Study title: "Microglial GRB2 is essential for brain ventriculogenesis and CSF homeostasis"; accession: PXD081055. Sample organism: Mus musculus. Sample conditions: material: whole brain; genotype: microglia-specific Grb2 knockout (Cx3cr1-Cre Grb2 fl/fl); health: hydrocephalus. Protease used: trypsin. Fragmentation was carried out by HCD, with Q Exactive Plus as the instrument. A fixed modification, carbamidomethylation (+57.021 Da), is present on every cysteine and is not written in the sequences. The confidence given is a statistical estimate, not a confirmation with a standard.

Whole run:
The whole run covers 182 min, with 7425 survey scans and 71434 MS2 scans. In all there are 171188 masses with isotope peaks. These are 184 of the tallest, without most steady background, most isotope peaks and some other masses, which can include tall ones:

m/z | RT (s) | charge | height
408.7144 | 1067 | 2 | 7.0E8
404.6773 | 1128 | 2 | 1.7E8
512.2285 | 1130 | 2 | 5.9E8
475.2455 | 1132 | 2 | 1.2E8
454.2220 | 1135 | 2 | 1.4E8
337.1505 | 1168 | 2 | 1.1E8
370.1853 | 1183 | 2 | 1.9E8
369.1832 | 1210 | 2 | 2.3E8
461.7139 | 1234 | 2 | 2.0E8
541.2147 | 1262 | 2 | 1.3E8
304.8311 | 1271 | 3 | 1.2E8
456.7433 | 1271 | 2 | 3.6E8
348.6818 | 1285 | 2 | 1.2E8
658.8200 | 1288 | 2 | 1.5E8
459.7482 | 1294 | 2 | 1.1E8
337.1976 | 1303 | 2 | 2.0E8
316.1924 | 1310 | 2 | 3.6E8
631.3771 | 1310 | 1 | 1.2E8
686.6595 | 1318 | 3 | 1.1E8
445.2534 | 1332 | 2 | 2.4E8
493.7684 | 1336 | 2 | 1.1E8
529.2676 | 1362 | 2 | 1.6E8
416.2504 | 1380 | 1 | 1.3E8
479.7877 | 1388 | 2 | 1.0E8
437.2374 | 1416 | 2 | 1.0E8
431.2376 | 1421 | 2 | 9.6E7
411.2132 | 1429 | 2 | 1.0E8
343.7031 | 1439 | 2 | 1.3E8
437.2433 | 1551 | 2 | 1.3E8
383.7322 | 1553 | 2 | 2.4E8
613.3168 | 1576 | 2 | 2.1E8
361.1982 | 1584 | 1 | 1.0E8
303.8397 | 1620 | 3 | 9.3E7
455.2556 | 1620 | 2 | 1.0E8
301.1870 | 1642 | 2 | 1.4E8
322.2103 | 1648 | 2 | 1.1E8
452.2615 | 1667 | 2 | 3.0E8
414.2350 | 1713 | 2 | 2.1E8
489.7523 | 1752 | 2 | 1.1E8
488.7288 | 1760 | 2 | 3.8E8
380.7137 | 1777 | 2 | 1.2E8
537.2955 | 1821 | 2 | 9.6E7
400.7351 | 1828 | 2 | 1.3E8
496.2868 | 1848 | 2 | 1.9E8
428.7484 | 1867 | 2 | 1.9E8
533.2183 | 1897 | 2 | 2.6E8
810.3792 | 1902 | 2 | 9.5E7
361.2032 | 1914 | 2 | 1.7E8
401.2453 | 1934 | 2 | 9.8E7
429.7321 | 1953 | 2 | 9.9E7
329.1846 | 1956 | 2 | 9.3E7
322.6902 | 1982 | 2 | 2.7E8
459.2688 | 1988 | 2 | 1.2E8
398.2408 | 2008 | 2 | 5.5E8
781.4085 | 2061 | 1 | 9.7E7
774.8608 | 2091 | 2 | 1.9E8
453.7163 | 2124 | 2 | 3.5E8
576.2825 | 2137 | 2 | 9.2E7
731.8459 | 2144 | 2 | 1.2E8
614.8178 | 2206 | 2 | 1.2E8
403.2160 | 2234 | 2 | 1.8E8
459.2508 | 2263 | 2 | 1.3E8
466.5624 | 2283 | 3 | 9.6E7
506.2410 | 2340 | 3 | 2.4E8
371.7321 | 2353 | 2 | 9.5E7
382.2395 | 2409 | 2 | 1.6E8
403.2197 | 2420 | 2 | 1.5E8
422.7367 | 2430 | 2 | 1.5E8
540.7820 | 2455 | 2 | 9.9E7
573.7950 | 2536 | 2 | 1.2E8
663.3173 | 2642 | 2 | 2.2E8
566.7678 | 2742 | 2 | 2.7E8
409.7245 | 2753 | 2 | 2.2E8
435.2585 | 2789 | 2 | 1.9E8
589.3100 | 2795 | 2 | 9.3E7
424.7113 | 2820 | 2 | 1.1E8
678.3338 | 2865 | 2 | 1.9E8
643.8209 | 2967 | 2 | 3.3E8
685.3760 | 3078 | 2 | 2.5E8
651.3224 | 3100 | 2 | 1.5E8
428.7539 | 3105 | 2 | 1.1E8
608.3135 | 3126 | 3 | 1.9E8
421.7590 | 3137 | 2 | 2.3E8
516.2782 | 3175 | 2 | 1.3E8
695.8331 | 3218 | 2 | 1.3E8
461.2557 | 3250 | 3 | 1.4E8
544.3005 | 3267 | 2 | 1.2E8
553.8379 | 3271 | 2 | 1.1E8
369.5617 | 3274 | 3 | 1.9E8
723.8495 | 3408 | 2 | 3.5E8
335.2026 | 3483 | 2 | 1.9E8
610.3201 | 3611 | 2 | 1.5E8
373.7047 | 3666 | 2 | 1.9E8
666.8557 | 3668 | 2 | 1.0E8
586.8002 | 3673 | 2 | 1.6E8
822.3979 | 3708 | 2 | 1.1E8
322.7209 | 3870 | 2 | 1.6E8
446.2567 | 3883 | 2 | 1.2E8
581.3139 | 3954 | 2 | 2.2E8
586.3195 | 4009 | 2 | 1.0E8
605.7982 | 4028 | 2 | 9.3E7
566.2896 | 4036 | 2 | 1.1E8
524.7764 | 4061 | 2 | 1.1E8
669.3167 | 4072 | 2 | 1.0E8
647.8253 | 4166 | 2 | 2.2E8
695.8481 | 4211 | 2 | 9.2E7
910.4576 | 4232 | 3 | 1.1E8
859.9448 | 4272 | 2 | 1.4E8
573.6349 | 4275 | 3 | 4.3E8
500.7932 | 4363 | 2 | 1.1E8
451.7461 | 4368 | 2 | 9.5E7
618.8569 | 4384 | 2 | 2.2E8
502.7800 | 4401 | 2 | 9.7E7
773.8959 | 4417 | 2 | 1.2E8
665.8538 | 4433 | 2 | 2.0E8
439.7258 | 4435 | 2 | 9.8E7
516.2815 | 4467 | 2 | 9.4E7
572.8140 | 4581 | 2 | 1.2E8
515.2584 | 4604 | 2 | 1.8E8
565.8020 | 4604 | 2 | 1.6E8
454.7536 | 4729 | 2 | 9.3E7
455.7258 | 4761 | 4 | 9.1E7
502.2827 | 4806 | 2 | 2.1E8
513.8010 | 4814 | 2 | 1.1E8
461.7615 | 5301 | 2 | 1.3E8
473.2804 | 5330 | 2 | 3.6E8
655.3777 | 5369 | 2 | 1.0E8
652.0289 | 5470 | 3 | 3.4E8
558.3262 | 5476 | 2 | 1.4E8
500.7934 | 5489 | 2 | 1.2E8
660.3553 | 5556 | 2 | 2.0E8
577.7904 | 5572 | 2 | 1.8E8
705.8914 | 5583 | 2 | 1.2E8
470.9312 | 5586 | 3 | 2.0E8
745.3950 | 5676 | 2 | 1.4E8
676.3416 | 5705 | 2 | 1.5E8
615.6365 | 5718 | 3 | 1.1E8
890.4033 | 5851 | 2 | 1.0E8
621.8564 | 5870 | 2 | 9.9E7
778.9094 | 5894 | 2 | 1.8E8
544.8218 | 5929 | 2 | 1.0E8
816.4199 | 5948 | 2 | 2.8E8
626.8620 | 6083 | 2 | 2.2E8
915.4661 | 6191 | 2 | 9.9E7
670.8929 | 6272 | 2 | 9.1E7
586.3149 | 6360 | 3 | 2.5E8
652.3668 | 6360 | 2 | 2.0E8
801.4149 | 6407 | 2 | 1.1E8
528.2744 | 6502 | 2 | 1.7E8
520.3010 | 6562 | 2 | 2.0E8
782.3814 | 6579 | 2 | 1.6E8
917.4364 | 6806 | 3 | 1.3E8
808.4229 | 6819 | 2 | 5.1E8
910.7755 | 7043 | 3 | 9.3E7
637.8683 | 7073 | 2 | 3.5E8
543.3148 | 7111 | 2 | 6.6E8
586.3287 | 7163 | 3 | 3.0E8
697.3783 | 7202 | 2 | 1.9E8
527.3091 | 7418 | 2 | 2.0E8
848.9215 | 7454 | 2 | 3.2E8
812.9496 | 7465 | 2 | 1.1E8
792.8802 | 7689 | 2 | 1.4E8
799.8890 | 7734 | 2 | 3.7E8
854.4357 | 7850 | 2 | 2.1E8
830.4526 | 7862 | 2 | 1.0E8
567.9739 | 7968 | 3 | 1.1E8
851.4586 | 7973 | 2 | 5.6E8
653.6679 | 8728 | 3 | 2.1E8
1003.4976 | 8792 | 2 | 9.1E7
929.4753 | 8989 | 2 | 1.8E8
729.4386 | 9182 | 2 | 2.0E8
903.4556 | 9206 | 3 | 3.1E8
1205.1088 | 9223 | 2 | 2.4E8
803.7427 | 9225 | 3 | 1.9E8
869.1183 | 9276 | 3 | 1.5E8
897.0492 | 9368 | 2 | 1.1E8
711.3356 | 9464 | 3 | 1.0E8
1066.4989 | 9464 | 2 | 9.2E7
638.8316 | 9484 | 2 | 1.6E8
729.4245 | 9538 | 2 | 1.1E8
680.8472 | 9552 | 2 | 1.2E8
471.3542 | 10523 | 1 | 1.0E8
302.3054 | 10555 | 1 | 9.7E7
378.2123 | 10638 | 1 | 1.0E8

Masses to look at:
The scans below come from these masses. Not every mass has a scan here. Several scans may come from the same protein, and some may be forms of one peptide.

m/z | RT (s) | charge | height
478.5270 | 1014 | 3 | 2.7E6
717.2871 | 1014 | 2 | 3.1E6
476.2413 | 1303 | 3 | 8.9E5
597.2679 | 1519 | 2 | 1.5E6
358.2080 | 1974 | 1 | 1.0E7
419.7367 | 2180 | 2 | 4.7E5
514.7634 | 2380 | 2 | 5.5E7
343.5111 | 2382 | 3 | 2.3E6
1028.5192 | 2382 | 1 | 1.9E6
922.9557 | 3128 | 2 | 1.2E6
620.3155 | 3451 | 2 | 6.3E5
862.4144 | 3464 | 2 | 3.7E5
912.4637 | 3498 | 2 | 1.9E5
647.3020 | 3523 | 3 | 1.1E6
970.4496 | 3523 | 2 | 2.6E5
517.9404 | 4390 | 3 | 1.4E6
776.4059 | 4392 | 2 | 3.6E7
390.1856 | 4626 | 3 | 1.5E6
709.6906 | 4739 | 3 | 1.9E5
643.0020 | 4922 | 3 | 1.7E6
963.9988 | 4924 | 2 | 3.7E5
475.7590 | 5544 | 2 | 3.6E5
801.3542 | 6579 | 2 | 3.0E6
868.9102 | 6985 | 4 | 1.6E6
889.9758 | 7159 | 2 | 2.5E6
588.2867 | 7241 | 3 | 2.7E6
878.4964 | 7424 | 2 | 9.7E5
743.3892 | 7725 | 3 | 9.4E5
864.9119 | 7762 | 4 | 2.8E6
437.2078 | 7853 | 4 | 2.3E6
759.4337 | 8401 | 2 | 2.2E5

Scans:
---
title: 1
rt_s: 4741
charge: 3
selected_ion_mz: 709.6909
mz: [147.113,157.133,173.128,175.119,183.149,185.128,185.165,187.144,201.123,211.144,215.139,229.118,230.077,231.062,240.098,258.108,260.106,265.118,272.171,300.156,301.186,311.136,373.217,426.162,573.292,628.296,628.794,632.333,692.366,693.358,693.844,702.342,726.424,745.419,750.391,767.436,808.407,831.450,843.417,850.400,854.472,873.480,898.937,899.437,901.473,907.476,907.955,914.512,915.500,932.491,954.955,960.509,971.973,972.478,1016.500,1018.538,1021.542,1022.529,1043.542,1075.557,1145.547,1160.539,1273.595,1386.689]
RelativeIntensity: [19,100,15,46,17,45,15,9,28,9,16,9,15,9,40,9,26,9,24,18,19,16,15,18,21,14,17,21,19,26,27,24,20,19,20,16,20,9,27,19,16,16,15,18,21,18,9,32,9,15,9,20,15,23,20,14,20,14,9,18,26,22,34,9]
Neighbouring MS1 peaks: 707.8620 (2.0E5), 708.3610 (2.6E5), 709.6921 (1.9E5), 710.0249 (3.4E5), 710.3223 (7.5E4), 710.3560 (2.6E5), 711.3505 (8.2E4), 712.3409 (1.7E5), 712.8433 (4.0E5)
Proposed sequence: AIEQADLLQEDAKEAETPR (confidence 0.99)
Protein: AP-1 complex subunit sigma-2 (Ap1s2, Q9DB50)
Interpreted peaks:
157.133 a2
175.119 y1
185.128 b2
201.123 internal DL-CO
229.118 internal DL
240.098 internal EQ-H2O
258.108 internal EQ
272.171 y2
300.156 internal ADL
373.217 y3
573.292 y5
628.296 b6
628.794 y11-NH3^2+
693.844 y12^2+
702.342 y6
750.391 y13^2+
843.417 y15^2+
854.472 b8
898.937 y16-NH3^2+
899.437 y16-NH3^2+ isotope
901.473 y8
971.973 y17^2+
972.478 y17^2+ isotope
1016.500 y9
1145.547 y10
1273.595 y11
1386.689 y12
Probable co-eluting peptide: DDLNSQLQESLR, 2+, precursor 709.35. Ions: b2 231.062, y5 632.333, y6 745.419, y7 873.480, y8 960.509

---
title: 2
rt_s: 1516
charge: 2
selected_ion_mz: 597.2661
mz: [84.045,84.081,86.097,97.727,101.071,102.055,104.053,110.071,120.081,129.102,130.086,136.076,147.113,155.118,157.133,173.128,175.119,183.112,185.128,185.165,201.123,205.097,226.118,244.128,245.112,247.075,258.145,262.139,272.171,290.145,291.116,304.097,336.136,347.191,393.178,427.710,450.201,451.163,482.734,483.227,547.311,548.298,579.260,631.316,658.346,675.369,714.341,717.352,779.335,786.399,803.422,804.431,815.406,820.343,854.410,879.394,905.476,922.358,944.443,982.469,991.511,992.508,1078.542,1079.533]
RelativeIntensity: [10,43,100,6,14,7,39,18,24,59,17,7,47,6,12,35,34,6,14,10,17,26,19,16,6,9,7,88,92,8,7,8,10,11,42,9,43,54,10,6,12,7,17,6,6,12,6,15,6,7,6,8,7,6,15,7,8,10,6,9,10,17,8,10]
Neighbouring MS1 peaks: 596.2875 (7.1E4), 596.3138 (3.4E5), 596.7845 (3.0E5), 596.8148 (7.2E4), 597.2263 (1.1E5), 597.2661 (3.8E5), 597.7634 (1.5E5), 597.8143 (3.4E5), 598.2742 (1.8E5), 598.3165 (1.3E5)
Proposed sequence: KNMMAACDPR (confidence 0.50)
Protein: Tubulin beta-2A chain (Tubb2a, Q7TMM9) (or a close relative), if the peptide is right
Interpreted peaks:
84.081 imm. K-NH3
104.053 imm. M
175.119 y1
226.118 b2-NH3
272.171 y2
820.343 y7
922.358 b8

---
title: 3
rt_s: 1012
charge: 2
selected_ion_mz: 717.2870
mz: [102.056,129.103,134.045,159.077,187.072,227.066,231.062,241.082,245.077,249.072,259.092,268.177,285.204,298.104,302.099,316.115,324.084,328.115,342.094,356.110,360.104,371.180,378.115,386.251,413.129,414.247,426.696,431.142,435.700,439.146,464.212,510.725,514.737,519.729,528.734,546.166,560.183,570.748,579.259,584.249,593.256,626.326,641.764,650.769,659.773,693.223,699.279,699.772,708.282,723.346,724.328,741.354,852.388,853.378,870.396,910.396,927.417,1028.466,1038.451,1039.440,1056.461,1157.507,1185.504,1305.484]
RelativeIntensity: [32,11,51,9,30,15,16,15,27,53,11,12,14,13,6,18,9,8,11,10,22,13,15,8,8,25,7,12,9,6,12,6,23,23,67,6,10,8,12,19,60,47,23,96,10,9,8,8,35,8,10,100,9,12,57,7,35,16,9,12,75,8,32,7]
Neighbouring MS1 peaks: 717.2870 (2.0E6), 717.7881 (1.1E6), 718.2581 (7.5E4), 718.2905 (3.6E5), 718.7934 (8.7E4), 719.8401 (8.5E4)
Proposed sequence: KREPDDEGEEDD (confidence 0.99)
Protein: Acidic leucine-rich nuclear phosphoprotein 32 family member A (Anp32a, O35381)
Interpreted peaks:
102.056 imm. E
134.045 y1
159.077 internal EG-CO
187.072 internal EG
227.066 internal DE-H2O
231.062 y2-H2O
241.082 internal EE-H2O
245.077 internal DE
249.072 y2
259.092 internal EE
268.177 b2-NH3
285.204 b2
298.104 internal EGE-H2O
302.099 internal DEG
316.115 internal EGE
328.115 internal PDD
360.104 y3-H2O
371.180 b6^2+
378.115 y3
386.251 a3
414.247 b3
426.696 b7-H2O^2+
431.142 internal DEGE
435.700 b7^2+
464.212 b8^2+
519.729 b9-H2O^2+
528.734 b9^2+
546.166 y5-H2O
584.249 b10-H2O^2+
593.256 b10^2+
626.326 b5
641.764 b11-H2O^2+
650.769 b11^2+
693.223 y6
708.282 prec-H2O^2+
723.346 b6-H2O
724.328 b6-NH3
741.354 b6
852.388 b7-H2O
853.378 b7-NH3
870.396 b7
910.396 b8-NH3
927.417 b8
1028.466 a9
1038.451 b9-H2O
1039.440 b9-NH3
1056.461 b9
1157.507 a10
1185.504 b10
1305.484 y11

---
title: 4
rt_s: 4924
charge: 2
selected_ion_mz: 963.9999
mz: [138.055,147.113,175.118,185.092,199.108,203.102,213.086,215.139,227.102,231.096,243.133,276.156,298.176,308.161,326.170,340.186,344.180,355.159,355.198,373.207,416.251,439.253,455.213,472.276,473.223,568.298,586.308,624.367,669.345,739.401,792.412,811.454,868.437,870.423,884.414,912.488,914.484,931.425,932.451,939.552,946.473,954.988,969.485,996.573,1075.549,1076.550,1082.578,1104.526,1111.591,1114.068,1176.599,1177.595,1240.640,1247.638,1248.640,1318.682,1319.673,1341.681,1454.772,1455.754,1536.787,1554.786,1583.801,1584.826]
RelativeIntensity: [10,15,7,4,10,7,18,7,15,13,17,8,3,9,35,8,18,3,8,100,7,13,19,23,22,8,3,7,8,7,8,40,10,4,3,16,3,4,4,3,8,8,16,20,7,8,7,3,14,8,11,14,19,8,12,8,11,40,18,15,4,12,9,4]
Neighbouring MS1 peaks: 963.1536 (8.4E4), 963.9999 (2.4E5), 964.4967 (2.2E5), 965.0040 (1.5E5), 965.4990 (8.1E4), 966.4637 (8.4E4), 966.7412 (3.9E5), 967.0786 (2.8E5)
Proposed sequence: ETIELTEDGKPLEVPEK (confidence 0.99)
Protein: Vesicular glutamate transporter 2 (Slc17a6, Q8BLE7)
Interpreted peaks:
147.113 y1
199.108 internal PE-CO
203.102 a2
213.086 b2-H2O
215.139 internal TI
227.102 internal PE
231.096 b2
243.133 internal IE
276.156 y2
326.170 b3-H2O
340.186 internal PLE
344.180 b3
355.198 y3-H2O
373.207 y3
439.253 internal PLEV
455.213 b4-H2O
472.276 y4
473.223 b4
568.298 b5-H2O
586.308 b5
669.345 b6-H2O
792.412 y14^2+
811.454 y7
931.425 b8
939.552 y8
954.988 prec-H2O^2+
996.573 y9
1111.591 y10
1240.640 y11
1341.681 y12
1454.772 y13
1536.787 b14-H2O
1554.786 b14
1583.801 y14

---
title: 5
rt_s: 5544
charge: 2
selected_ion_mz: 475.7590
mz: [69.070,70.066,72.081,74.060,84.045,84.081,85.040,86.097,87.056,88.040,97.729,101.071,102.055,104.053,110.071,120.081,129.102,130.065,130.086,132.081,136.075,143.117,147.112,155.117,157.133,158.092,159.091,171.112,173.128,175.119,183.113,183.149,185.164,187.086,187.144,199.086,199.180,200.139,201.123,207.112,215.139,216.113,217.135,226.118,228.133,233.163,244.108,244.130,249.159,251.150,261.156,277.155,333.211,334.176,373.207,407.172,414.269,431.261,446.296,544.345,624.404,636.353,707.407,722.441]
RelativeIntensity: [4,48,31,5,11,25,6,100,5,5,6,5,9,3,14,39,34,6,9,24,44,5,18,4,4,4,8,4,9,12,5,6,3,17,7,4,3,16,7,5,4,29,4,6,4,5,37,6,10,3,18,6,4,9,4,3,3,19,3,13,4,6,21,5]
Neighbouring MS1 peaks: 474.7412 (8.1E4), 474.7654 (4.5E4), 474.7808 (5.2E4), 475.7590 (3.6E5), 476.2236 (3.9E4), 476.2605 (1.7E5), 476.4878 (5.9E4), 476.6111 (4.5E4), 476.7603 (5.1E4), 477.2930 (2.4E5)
Proposed sequence: GWYLGLNK (confidence 0.99)
Protein: Fibroblast growth factor 13 (Fgf13, P70377)
Interpreted peaks:
84.081 imm. K-NH3
86.097 imm. L/I
87.056 imm. N
129.102 y1-H2O
130.086 y1-NH3
136.075 imm. Y
143.117 internal LG-CO
147.112 y1
159.091 imm. W
171.112 internal LG
200.139 internal LN-CO
216.113 a2
228.133 internal LN
244.108 b2
244.130 y2-NH3
249.159 internal YL-CO
261.156 y2
277.155 internal YL
334.176 internal YLG
407.172 b3
431.261 y4
544.345 y5
707.407 y6

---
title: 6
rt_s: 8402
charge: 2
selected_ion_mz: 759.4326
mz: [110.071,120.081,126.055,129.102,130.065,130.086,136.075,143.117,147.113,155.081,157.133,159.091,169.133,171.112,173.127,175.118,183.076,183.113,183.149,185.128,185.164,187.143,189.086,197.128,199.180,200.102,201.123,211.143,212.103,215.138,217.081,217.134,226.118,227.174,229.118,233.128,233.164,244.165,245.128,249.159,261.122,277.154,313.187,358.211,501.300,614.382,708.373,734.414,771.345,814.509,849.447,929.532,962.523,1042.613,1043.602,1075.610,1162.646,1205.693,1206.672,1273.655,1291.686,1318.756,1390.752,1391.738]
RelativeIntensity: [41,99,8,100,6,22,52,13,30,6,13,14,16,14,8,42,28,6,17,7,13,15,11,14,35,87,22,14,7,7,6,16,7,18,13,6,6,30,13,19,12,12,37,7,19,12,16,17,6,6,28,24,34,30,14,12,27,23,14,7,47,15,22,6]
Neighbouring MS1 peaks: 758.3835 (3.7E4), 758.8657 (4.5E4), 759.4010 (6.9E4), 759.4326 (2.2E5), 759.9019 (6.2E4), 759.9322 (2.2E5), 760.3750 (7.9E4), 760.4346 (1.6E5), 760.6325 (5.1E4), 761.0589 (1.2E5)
Proposed sequence: AQLYIDTVIGSLPK (confidence 0.99)
Protein: Protein DENND6B (Dennd6b, Q9D9V7)
Interpreted peaks:
129.102 y1-H2O
130.086 y1-NH3
136.075 imm. Y
147.113 y1
183.076 b2-NH3
200.102 b2
244.165 y2
313.187 b3
501.300 y5
614.382 y6
814.509 y8
929.532 y9
1042.613 y10
1205.693 y11
1318.756 y12
Probable co-eluting peptide: KVESLLDELAFVR, 2+, precursor 759.93. Ions: y1 175.118, y6 734.414, y7 849.447, y8 962.523, y9 1075.610, y10 1162.646, y11 1291.686, y12 1390.752

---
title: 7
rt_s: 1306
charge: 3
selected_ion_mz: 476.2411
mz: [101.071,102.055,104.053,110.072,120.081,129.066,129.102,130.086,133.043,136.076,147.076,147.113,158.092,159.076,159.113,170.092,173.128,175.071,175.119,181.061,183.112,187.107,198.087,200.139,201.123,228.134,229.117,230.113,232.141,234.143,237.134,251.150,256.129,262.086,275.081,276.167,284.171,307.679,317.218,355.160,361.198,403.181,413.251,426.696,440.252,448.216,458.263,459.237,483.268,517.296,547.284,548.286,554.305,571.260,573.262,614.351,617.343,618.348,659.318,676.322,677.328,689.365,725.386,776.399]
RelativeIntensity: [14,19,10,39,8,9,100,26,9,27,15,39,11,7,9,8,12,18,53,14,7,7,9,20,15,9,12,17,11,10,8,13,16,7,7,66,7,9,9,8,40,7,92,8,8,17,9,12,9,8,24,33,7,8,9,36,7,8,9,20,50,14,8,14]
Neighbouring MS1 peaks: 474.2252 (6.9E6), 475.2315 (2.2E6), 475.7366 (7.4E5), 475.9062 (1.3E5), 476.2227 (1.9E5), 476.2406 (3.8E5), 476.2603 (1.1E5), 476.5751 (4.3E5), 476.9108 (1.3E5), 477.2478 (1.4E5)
Proposed sequence: GGCKPANQPAEGLK (confidence 0.90)
Protein: G protein-regulated inducer of neurite outgrowth 3 (Gprin3, Q8BWS5)
Interpreted peaks:
101.071 imm. Q
102.055 imm. E
129.102 y1-H2O
130.086 y1-NH3
133.043 imm. C(cam)
147.113 y1
159.113 y3^2+
275.081 b3
307.679 y6^2+
317.218 y3
517.296 y5
571.260 b6
614.351 y6
725.386 y7-NH3

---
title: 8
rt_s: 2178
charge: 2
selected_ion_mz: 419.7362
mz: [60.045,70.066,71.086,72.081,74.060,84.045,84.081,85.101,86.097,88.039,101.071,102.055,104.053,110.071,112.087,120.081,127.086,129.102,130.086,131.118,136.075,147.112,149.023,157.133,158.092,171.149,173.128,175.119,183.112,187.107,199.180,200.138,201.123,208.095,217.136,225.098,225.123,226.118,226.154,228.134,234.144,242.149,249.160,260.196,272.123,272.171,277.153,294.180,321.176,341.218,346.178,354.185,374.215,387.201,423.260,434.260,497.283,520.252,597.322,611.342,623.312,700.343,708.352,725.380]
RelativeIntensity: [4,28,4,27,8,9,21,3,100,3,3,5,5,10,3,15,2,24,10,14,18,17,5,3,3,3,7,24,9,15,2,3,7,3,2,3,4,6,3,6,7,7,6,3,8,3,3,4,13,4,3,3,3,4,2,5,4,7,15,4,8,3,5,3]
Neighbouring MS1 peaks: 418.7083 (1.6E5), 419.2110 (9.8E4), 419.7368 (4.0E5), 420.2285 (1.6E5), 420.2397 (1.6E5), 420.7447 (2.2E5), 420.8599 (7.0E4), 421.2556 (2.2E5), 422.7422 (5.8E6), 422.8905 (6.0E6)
Proposed sequence: LQYLSSK (confidence 0.99)
Protein: AMP deaminase 2 (Ampd2, Q9DBT5)
Interpreted peaks:
60.045 imm. S
84.045 imm. Q-NH3
84.081 imm. K-NH3
86.097 imm. L/I
101.071 imm. Q
129.102 y1-H2O
130.086 y1-NH3
136.075 imm. Y
147.112 y1
225.123 b2-NH3
234.144 y2
242.149 b2
321.176 y3
354.185 y6-H2O^2+
387.201 b3-H2O
434.260 y4
597.322 y5
708.352 y6-NH3
725.380 y6

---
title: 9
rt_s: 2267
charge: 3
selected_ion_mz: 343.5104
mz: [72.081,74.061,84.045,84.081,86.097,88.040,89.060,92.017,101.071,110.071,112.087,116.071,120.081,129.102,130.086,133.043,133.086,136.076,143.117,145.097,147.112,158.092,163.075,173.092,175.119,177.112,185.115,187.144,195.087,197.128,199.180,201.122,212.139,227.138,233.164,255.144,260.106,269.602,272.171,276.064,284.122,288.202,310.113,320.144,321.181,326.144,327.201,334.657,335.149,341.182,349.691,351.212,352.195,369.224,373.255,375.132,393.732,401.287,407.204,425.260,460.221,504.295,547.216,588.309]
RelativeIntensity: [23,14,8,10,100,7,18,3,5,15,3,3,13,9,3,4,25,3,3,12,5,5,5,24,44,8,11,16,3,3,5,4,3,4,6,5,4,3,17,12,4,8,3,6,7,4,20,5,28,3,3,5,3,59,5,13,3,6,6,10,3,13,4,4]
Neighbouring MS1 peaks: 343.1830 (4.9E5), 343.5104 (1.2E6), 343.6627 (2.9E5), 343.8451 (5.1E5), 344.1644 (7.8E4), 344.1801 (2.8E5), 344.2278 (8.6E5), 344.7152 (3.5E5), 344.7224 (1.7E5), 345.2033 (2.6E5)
Proposed sequence: TAVCDIPPR (confidence 0.98)
Protein: Tubulin beta-2A chain (Tubb2a, Q7TMM9) (or a close relative)
Interpreted peaks:
72.081 imm. V
74.061 a1
86.097 imm. L/I
88.040 imm. D
112.087 imm. R-NH3
133.043 imm. C(cam)
145.097 a2
158.092 y1-NH3
173.092 b2
175.119 y1
185.115 y3^2+
255.144 y2-NH3
260.106 internal VC
272.171 y2
276.064 internal CD
351.212 y3-H2O
352.195 y3-NH3
369.224 y3
375.132 internal VCD
547.216 b5

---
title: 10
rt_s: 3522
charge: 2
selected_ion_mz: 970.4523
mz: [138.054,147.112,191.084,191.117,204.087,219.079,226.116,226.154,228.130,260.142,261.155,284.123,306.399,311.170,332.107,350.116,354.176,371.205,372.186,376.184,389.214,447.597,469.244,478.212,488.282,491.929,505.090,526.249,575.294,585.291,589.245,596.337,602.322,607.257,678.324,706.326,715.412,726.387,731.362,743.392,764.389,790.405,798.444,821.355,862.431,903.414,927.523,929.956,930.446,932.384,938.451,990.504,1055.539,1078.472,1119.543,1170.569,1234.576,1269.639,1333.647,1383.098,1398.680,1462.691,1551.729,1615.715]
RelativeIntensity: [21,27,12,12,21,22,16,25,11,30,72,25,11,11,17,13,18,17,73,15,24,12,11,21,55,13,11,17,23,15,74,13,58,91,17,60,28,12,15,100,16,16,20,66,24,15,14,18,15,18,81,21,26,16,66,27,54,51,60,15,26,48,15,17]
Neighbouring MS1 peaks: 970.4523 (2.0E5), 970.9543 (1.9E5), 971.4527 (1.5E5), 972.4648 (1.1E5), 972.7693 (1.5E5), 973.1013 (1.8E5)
Proposed sequence: MSMKEVDEQM(ox)LNVQNK (confidence 0.99)
Protein: Tubulin beta-2A chain (Tubb2a, Q7TMM9) (or a close relative)
Interpreted peaks:
147.112 y1
191.084 a2
219.079 b2
260.142 internal MK
261.155 y2
332.107 b3-H2O
350.116 b3
371.205 y3-H2O
372.186 y3-NH3
389.214 y3
478.212 b4
488.282 y4
585.291 y5-NH3
589.245 b5-H2O
602.322 y5
607.257 b5
706.326 b6
715.412 y6
798.444 y7-CH4SO
821.355 b7
862.431 y7
932.384 b8-H2O
938.451 prec-CH4SO^2+
990.504 y8
1055.539 y9-CH4SO
1078.472 b9
1119.543 y9
1170.569 y10-CH4SO
1234.576 y10
1269.639 y11-CH4SO
1333.647 y11
1398.680 y12-CH4SO
1462.691 y12

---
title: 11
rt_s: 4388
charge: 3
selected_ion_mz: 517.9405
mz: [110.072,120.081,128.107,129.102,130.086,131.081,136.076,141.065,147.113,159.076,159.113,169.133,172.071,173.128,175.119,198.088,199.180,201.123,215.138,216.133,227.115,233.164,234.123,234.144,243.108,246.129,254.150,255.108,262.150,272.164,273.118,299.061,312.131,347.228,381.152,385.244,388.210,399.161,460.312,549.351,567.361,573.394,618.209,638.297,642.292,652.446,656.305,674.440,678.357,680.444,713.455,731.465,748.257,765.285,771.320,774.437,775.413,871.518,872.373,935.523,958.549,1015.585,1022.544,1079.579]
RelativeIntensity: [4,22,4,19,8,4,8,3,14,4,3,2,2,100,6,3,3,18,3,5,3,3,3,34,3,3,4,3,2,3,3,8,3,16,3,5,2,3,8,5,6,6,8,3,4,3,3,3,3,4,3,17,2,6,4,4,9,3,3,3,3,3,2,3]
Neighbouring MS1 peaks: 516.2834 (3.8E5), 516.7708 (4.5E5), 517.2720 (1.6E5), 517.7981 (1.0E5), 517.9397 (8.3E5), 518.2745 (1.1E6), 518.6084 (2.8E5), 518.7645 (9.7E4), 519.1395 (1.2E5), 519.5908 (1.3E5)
Proposed sequence: SLGGGTGSGM(ox)GTLLISK (confidence 0.99)
Protein: Tubulin beta-2A chain (Tubb2a, Q7TMM9) (or a close relative)
Interpreted peaks:
129.102 y1-H2O
130.086 y1-NH3
131.081 internal GT-CO
141.065 internal GT-H2O
147.113 y1
159.076 internal GT
172.071 internal GGG
173.128 a2
201.123 b2
215.138 internal TL
216.133 y2-H2O
234.144 y2
273.118 internal GGGT
347.228 y3
385.244 internal GTLL
460.312 y4
573.394 y5
656.305 b9-H2O
674.440 y6
713.455 y7-H2O
731.465 y7
871.518 y9-CH4SO
935.523 y9
958.549 y10-CH4SO
1022.544 y10
1079.579 y11

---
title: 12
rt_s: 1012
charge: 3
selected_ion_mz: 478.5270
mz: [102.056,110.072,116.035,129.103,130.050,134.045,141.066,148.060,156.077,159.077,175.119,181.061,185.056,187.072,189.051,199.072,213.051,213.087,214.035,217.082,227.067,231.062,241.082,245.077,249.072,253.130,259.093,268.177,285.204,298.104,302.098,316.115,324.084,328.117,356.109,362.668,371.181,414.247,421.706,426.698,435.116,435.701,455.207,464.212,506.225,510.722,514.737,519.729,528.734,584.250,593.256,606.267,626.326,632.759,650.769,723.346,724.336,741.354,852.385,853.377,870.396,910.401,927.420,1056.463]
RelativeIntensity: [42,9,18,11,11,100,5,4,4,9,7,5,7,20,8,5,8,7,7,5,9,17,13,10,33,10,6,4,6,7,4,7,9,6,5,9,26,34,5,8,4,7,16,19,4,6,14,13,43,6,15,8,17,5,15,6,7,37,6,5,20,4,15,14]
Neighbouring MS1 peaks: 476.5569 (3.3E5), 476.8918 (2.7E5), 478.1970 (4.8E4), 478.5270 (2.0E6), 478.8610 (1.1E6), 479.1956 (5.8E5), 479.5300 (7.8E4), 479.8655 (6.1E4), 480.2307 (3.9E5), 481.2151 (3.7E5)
The same neutral mass as scan 3, at another charge and at about the same time. The peaks in common include that scan's b8, b8^2+, b9, b9^2+, b10^2+, b11^2+, y1 and y2.
Proposed sequence: KREPDDEGEEDD (confidence 0.99)
Protein: Acidic leucine-rich nuclear phosphoprotein 32 family member A (Anp32a, O35381)
Interpreted peaks:
102.056 imm. E
116.035 y1-H2O
134.045 y1
159.077 internal EG-CO
187.072 internal EG
213.087 internal PD
217.082 internal DE-CO
227.067 internal DE-H2O
231.062 y2-H2O
241.082 internal EE-H2O
245.077 internal DE
249.072 y2
259.093 internal EE
268.177 b2-NH3
285.204 b2
298.104 internal EGE-H2O
302.098 internal DEG
316.115 internal EGE
328.117 internal PDD
362.668 b6-NH3^2+
371.181 b6^2+
414.247 b3
426.698 b7-H2O^2+
435.701 b7^2+
455.207 b8-H2O^2+
464.212 b8^2+
519.729 b9-H2O^2+
528.734 b9^2+
584.250 b10-H2O^2+
593.256 b10^2+
626.326 b5
650.769 b11^2+
723.346 b6-H2O
741.354 b6
852.385 b7-H2O
853.377 b7-NH3
870.396 b7
927.420 b8
1056.463 b9

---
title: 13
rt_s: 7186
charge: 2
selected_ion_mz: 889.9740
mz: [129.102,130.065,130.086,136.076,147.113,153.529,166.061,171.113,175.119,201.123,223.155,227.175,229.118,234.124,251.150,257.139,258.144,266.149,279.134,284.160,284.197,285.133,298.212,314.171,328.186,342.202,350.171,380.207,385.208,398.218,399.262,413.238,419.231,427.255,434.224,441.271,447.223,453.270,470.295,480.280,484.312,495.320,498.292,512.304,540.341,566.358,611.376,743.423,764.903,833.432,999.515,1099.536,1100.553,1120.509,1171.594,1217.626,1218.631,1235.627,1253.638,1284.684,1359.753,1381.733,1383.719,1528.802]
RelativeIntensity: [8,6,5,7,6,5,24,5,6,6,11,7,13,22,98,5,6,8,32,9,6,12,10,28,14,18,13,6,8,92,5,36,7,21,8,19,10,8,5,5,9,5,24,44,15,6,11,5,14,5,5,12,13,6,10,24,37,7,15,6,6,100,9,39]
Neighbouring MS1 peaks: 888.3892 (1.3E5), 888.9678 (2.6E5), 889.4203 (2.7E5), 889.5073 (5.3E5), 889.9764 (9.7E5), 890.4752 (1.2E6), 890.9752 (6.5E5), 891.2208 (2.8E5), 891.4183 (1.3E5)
Proposed sequence: not identified

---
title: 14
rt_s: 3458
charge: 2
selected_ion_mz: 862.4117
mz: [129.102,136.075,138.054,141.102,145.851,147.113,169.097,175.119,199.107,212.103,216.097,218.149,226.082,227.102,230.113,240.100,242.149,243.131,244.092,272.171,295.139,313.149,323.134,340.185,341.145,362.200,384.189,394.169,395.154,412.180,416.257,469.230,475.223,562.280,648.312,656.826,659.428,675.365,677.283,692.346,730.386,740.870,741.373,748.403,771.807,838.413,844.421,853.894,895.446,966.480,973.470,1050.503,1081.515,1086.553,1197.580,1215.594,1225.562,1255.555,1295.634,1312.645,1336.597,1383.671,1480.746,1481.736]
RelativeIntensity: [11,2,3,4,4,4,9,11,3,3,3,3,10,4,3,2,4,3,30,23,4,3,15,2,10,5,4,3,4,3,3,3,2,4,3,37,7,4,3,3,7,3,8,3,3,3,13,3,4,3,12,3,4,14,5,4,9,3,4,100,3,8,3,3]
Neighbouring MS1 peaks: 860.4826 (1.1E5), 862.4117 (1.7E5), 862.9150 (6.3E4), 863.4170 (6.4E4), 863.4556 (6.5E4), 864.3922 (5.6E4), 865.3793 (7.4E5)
Proposed sequence: ENPAPELENGQEQLR (confidence 0.90)
Protein: G protein-regulated inducer of neurite outgrowth 3 (Gprin3, Q8BWS5)
Interpreted peaks:
141.102 internal PA-CO
169.097 internal PA
175.119 y1
199.107 internal PE-CO
212.103 internal NP
216.097 a2
226.082 b2-H2O
227.102 internal PE
242.149 internal QL
243.131 internal EL
244.092 b2
313.149 a3
323.134 b3-H2O
340.185 internal PEL
341.145 b3
384.189 a4
394.169 b4-H2O
395.154 b4-NH3
412.180 b4
416.257 y3
469.230 internal PELE
648.312 y11-NH3^2+
656.826 y11^2+
692.346 y12^2+
730.386 y6
740.870 y13^2+
844.421 y7
853.894 prec-NH3^2+
973.470 y8
1086.553 y9
1197.580 y10-H2O
1215.594 y10
1295.634 y11-NH3
1312.645 y11
1383.671 y12
1480.746 y13

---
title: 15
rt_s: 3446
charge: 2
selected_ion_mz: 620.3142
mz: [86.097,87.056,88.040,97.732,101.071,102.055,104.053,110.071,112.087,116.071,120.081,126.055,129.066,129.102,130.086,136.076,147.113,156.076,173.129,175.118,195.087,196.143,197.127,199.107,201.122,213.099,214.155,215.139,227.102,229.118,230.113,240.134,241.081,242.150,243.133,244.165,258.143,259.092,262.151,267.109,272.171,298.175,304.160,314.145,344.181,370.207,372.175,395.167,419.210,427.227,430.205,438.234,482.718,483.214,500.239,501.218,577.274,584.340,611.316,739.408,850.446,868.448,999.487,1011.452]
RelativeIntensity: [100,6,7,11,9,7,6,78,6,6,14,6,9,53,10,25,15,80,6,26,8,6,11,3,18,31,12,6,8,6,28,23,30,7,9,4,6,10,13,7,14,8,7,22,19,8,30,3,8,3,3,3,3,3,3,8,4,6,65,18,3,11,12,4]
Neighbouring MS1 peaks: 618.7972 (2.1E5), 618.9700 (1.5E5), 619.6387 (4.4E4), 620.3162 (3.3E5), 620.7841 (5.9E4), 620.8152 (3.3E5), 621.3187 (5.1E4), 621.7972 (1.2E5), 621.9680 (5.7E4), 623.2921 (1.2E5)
Proposed sequence: unassigned

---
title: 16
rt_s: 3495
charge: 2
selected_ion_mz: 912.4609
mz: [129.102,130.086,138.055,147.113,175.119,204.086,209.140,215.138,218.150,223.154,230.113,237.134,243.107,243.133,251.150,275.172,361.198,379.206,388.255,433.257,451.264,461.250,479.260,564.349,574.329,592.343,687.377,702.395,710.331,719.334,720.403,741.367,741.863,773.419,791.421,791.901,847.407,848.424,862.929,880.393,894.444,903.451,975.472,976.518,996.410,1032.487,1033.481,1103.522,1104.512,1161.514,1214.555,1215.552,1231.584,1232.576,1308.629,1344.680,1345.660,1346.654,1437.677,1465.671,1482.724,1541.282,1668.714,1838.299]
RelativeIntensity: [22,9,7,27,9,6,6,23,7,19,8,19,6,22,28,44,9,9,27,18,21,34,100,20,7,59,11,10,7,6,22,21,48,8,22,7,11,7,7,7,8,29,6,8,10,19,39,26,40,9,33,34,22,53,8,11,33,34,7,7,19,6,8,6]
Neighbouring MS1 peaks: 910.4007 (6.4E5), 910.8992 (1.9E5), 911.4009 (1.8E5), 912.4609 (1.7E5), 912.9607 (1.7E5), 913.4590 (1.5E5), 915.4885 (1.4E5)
Proposed sequence: EIVHIQAGQCGNQIGAK as its M+1 isotope (confidence 0.70); EIVHIQAGQ(deam)CGNQIGAK (confidence 0.15)
Protein: Tubulin beta-2A chain (Tubb2a, Q7TMM9) (or a close relative)
Interpreted peaks under the best match:
129.102 y1-H2O
130.086 y1-NH3
147.113 y1
209.140 internal VH-CO
215.138 a2
218.150 y2
223.154 internal HI-CO
237.134 internal VH
243.107 internal NQ
243.133 b2
251.150 internal HI
275.172 y3
379.206 internal HIQ
388.255 y4
451.264 a4
461.250 b4-H2O
479.260 b4
564.349 a5
574.329 b5-H2O
592.343 b5
687.377 y7
702.395 b6-H2O
720.403 b6
741.367 y14^2+
741.863 y14^2+ isotope
847.407 y8
903.451 prec-NH3^2+
975.472 y9
976.518 b9
1032.487 y10
1033.481 y10 isotope
1103.522 y11
1214.555 y12-NH3
1215.552 y12-NH3 isotope
1231.584 y12

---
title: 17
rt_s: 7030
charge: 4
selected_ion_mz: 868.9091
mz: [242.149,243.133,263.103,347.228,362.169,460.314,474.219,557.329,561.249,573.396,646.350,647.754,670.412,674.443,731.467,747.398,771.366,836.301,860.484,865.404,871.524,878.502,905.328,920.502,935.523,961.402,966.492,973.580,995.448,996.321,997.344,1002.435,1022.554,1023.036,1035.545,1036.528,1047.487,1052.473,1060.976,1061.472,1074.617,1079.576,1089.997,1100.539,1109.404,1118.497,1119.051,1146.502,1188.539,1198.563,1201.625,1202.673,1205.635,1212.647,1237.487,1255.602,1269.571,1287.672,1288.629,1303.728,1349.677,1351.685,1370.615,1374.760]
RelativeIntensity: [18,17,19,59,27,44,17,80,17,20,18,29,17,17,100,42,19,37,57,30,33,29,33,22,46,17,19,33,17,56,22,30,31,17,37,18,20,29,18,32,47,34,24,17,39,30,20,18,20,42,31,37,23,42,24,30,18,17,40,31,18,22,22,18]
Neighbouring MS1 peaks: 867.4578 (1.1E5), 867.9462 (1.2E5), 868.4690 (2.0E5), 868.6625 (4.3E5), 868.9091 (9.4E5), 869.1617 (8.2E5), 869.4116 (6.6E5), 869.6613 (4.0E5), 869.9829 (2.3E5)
Proposed sequence: KESESCDCLQGFQLTHSLGGGTGSGM(ox)GTLLISK as its M+1 isotope (confidence 0.80); KESESCDCLQGFQ(deam)LTHSLGGGTGSGM(ox)GTLLISK (confidence 0.05)
A deamidated peptide is hard to tell from a heavier isotope of the unmodified one.
Protein: Tubulin beta-2A chain (Tubb2a, Q7TMM9) (or a close relative)
Interpreted peaks under the best match:
347.228 y3
460.314 y4
474.219 b4
561.249 b5
573.396 y5
647.754 b11^2+
674.443 y6
731.467 y7
836.301 b7
860.484 y8-H2O
871.524 y9-CH4SO
878.502 y8
935.523 y9
1022.554 y10
1060.976 b18^2+
1061.472 b18^2+ isotope
1079.576 y11
1146.502 b21^2+
1237.487 b10
1351.685 y15

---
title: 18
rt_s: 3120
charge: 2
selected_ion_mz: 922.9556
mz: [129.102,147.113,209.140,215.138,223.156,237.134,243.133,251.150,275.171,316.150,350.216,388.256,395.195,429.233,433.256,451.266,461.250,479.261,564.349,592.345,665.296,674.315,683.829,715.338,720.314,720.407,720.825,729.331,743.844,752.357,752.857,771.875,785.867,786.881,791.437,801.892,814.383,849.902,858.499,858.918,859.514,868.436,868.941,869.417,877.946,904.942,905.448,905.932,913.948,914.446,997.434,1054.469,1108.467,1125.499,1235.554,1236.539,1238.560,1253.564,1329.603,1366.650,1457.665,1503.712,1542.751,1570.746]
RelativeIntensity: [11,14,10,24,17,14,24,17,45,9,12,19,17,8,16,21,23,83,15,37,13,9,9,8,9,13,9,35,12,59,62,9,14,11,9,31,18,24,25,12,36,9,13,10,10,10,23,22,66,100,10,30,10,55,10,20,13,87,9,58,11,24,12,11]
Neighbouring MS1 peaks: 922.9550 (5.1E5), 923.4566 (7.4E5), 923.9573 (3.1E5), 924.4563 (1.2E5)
Proposed sequence: no peptide assigned

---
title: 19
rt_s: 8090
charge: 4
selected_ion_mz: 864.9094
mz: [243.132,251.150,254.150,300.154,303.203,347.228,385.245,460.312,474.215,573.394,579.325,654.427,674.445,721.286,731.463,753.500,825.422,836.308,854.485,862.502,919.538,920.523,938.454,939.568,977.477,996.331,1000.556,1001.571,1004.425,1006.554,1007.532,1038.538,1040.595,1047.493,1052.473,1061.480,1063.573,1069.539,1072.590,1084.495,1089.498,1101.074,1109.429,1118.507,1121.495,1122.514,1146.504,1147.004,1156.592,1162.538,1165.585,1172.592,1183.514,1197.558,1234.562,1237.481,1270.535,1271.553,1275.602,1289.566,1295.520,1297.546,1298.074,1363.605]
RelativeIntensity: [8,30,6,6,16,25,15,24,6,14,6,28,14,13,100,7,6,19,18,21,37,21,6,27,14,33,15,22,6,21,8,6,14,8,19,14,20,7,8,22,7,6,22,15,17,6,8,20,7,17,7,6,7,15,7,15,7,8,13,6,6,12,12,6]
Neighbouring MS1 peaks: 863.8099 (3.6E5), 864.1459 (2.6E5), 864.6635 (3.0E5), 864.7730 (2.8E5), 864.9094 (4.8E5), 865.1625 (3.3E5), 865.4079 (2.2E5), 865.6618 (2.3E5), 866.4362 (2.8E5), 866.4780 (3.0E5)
Proposed sequence: KESESCDCLQGFQLTHSLGGGTGSGMGTLLISK as its M+1 isotope (confidence 0.85)
Protein: Tubulin beta-2A chain (Tubb2a, Q7TMM9) (or a close relative)
Interpreted peaks:
347.228 y3
385.245 internal GTLL
460.312 y4
474.215 b4
573.394 y5
674.445 y6
721.286 b6
731.463 y7
836.308 b7
862.502 y8
919.538 y9
996.331 b8
1004.425 b17^2+
1006.554 y10
1052.473 b18-NH3^2+
1063.573 y11
1089.498 b19^2+
1101.074 y23-H2O^2+
1109.429 b9
1146.504 b21^2+
1147.004 b21^2+ isotope
1165.585 y24-NH3^2+
1237.481 b10
1297.546 b25^2+

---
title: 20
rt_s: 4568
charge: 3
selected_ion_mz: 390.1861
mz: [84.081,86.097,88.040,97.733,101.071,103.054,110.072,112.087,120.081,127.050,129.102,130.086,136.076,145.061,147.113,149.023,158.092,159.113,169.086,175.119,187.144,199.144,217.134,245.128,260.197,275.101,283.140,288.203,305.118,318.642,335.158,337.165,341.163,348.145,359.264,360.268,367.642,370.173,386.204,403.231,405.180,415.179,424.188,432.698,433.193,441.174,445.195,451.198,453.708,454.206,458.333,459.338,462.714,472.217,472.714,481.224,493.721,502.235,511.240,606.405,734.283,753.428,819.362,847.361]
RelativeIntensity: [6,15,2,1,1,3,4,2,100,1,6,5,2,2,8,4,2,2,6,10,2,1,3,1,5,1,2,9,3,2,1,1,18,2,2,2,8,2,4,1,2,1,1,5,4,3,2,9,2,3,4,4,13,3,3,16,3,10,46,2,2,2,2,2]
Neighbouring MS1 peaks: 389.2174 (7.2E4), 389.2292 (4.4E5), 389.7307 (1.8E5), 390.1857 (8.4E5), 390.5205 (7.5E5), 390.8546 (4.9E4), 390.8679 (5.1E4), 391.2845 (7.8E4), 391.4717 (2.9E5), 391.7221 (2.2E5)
Proposed sequence: FPGQLNADLR plus a calcium ion in place of two protons (+37.947 Da), site not determined (confidence 0.90)
Protein: Tubulin beta-2A chain (Tubb2a, Q7TMM9) (or a close relative)
Interpreted peaks:
86.097 imm. L/I
101.071 imm. Q
112.087 imm. R-NH3
120.081 imm. F
158.092 y1-NH3
175.119 y1
217.134 a2
245.128 b2
283.140 internal PGQ
288.203 y2
305.118 y5-NH3^2+
341.163 y9^3+
370.173 y6^2+
441.174 y3
453.708 y8-H2O^2+
462.714 y8^2+
502.235 y9-H2O^2+
511.240 y9^2+

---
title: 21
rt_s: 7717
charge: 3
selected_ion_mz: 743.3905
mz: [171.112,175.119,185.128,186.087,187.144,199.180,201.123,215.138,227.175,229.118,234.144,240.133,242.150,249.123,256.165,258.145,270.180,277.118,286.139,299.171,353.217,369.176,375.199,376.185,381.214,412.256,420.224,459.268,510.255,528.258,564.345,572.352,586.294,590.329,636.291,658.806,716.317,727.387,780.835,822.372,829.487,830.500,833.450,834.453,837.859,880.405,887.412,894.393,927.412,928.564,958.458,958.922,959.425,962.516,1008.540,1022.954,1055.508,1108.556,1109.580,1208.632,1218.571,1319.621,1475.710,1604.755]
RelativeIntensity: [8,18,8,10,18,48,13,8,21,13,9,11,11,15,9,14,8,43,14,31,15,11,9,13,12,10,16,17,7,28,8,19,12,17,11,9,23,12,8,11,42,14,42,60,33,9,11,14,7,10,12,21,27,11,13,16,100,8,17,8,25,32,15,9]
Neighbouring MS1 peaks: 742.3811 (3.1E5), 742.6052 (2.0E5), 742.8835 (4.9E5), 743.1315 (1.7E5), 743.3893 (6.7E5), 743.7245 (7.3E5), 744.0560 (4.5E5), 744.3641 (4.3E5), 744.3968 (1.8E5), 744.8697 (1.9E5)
Proposed sequence: ILQGLVEGVTYPACHGIWSK (confidence 0.99)
Protein: Vesicular glutamate transporter 2 (Slc17a6, Q8BLE7) (or a close relative)
Interpreted peaks:
199.180 a2
227.175 b2
234.144 y2
240.133 internal GVT-H2O
258.145 internal GVT
270.180 internal GLV
286.139 internal VEG
299.171 internal LQG
412.256 b4
420.224 y3
528.258 y9^2+
590.329 y5
636.291 internal PACHGI
727.387 y6
887.412 y7
958.458 y8
1055.508 y9
1218.571 y10
1319.621 y11
1475.710 y13
1604.755 y14

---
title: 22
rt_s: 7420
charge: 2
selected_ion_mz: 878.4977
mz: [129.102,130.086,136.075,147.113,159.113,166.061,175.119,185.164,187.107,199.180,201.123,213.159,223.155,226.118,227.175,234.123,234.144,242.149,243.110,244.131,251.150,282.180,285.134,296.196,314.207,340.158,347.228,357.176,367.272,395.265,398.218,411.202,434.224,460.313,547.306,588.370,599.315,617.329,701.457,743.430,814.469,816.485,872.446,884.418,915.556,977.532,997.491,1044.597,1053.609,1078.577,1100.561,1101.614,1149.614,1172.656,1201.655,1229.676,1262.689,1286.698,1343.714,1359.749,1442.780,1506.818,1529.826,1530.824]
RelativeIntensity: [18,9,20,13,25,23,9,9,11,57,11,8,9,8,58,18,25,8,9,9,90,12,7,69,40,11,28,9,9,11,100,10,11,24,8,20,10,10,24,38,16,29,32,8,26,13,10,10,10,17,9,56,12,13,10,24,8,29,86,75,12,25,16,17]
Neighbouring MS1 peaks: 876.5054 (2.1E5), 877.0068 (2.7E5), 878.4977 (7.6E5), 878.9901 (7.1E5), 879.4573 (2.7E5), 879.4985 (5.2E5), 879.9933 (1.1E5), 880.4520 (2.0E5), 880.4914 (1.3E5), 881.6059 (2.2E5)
Proposed sequence: ILSVGGGAGEVDLQILSK (confidence 0.99)
Protein: Histamine N-methyltransferase (Hnmt, Q91VF2)
Interpreted peaks:
129.102 y1-H2O
130.086 y1-NH3
147.113 y1
159.113 internal SV-CO
187.107 internal SV
199.180 a2
201.123 internal LS
226.118 internal SVG-H2O
227.175 b2
234.144 y2
242.149 internal LQ
243.110 internal GGGA
244.131 internal SVG
296.196 b3-H2O
314.207 b3
347.228 y3
357.176 internal DLQ
395.265 b4-H2O
460.313 y4
588.370 y5
701.457 y6
816.485 y7
915.556 y8
1044.597 y9
1101.614 y10
1172.656 y11
1229.676 y12
1286.698 y13
1343.714 y14
1442.780 y15
1529.826 y16
1530.824 y16 isotope
Probable co-eluting peptide: IHFPLATYAPVISAEK, 2+, precursor 878.99. Ions: b2 251.150, b3 398.218, y4 434.224, y5 547.306, y7 743.430, y8 814.469, y9 977.532, y10 1078.577, y11 1149.614, y13 1359.749, y14 1506.818

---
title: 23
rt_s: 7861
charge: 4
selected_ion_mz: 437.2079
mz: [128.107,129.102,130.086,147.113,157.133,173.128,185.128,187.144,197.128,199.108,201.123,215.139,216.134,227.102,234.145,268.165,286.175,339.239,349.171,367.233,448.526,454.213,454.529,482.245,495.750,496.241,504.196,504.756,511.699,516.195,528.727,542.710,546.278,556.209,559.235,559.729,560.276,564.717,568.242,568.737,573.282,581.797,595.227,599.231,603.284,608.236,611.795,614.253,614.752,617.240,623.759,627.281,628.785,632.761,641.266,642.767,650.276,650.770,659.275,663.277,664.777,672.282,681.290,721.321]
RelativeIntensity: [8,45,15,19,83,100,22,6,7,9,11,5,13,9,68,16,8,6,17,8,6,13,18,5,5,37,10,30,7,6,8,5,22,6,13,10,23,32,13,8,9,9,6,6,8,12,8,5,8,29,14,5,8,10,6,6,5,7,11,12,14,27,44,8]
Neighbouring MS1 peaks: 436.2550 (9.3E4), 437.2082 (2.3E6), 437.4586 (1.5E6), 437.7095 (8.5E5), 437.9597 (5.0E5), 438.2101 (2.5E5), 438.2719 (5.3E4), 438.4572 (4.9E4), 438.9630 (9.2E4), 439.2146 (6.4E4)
Proposed sequence: no confident match

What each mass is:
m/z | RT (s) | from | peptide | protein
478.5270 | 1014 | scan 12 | KREPDDEGEEDD | Anp32a
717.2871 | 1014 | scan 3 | KREPDDEGEEDD | Anp32a
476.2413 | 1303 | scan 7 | GGCKPANQPAEGLK | Gprin3
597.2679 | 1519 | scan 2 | KNMMAACDPR (only a guess) | Tubb2a (or a close relative), if the peptide is right
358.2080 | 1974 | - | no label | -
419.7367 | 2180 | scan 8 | LQYLSSK | Ampd2
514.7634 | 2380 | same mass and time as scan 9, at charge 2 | TAVCDIPPR | Tubb2a (or a close relative)
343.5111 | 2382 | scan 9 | TAVCDIPPR | Tubb2a (or a close relative)
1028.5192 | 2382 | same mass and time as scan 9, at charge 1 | TAVCDIPPR | Tubb2a (or a close relative)
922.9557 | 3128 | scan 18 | no label | -
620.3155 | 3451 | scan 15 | no label | -
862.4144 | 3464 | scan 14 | ENPAPELENGQEQLR | Gprin3
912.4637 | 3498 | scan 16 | EIVHIQAGQCGNQIGAK as its M+1 isotope (modification uncertain) | Tubb2a (or a close relative)
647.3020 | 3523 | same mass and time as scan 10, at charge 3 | MSMKEVDEQM(ox)LNVQNK | Tubb2a (or a close relative)
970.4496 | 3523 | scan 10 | MSMKEVDEQM(ox)LNVQNK | Tubb2a (or a close relative)
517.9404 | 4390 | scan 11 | SLGGGTGSGM(ox)GTLLISK | Tubb2a (or a close relative)
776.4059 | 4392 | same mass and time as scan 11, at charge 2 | SLGGGTGSGM(ox)GTLLISK | Tubb2a (or a close relative)
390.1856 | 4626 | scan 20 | FPGQLNADLR and a calcium ion in place of two protons (+37.947 Da), position not fixed by the fragments | Tubb2a (or a close relative)
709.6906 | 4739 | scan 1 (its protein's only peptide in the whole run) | AIEQADLLQEDAKEAETPR | Ap1s2 (rests on one peptide)
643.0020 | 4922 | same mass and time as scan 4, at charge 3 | ETIELTEDGKPLEVPEK | Slc17a6
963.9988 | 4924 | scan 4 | ETIELTEDGKPLEVPEK | Slc17a6
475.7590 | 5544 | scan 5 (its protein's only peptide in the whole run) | GWYLGLNK | Fgf13 (rests on one peptide)
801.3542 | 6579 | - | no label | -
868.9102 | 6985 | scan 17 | KESESCDCLQGFQLTHSLGGGTGSGM(ox)GTLLISK as its M+1 isotope (uncertain) | Tubb2a (or a close relative)
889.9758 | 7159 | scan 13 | no label | -
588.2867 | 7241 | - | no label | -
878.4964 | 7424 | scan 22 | ILSVGGGAGEVDLQILSK | Hnmt
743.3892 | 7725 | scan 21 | ILQGLVEGVTYPACHGIWSK | Slc17a6 (or a close relative)
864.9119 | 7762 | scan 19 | KESESCDCLQGFQLTHSLGGGTGSGMGTLLISK as its M+1 isotope | Tubb2a (or a close relative)
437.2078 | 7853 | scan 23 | no label | -
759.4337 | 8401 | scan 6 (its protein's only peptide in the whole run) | AQLYIDTVIGSLPK | Dennd6b (rests on one peptide)

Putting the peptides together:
- Scans 4 and 21: 2 peptides of Vesicular glutamate transporter 2 (Slc17a6, Q8BLE7). These scans cover residues 39-55 and 185-204 of its 582 residues. 1 of the peptides could also come from a close relative.
- Scans 7 and 14: 2 peptides of G protein-regulated inducer of neurite outgrowth 3 (Gprin3, Q8BWS5). These scans cover residues 337-351 and 400-413 of its 763 residues.
- Scans 9, 10, 11, 16, 17, 19 and 20: 6 peptides of Tubulin beta-2A chain (Tubb2a, Q7TMM9). These scans cover residues 3-19, 122-154, 242-251, 321-336 and 351-359 of its 445 residues. Each could also come from a close relative. Scan 2 may belong here too.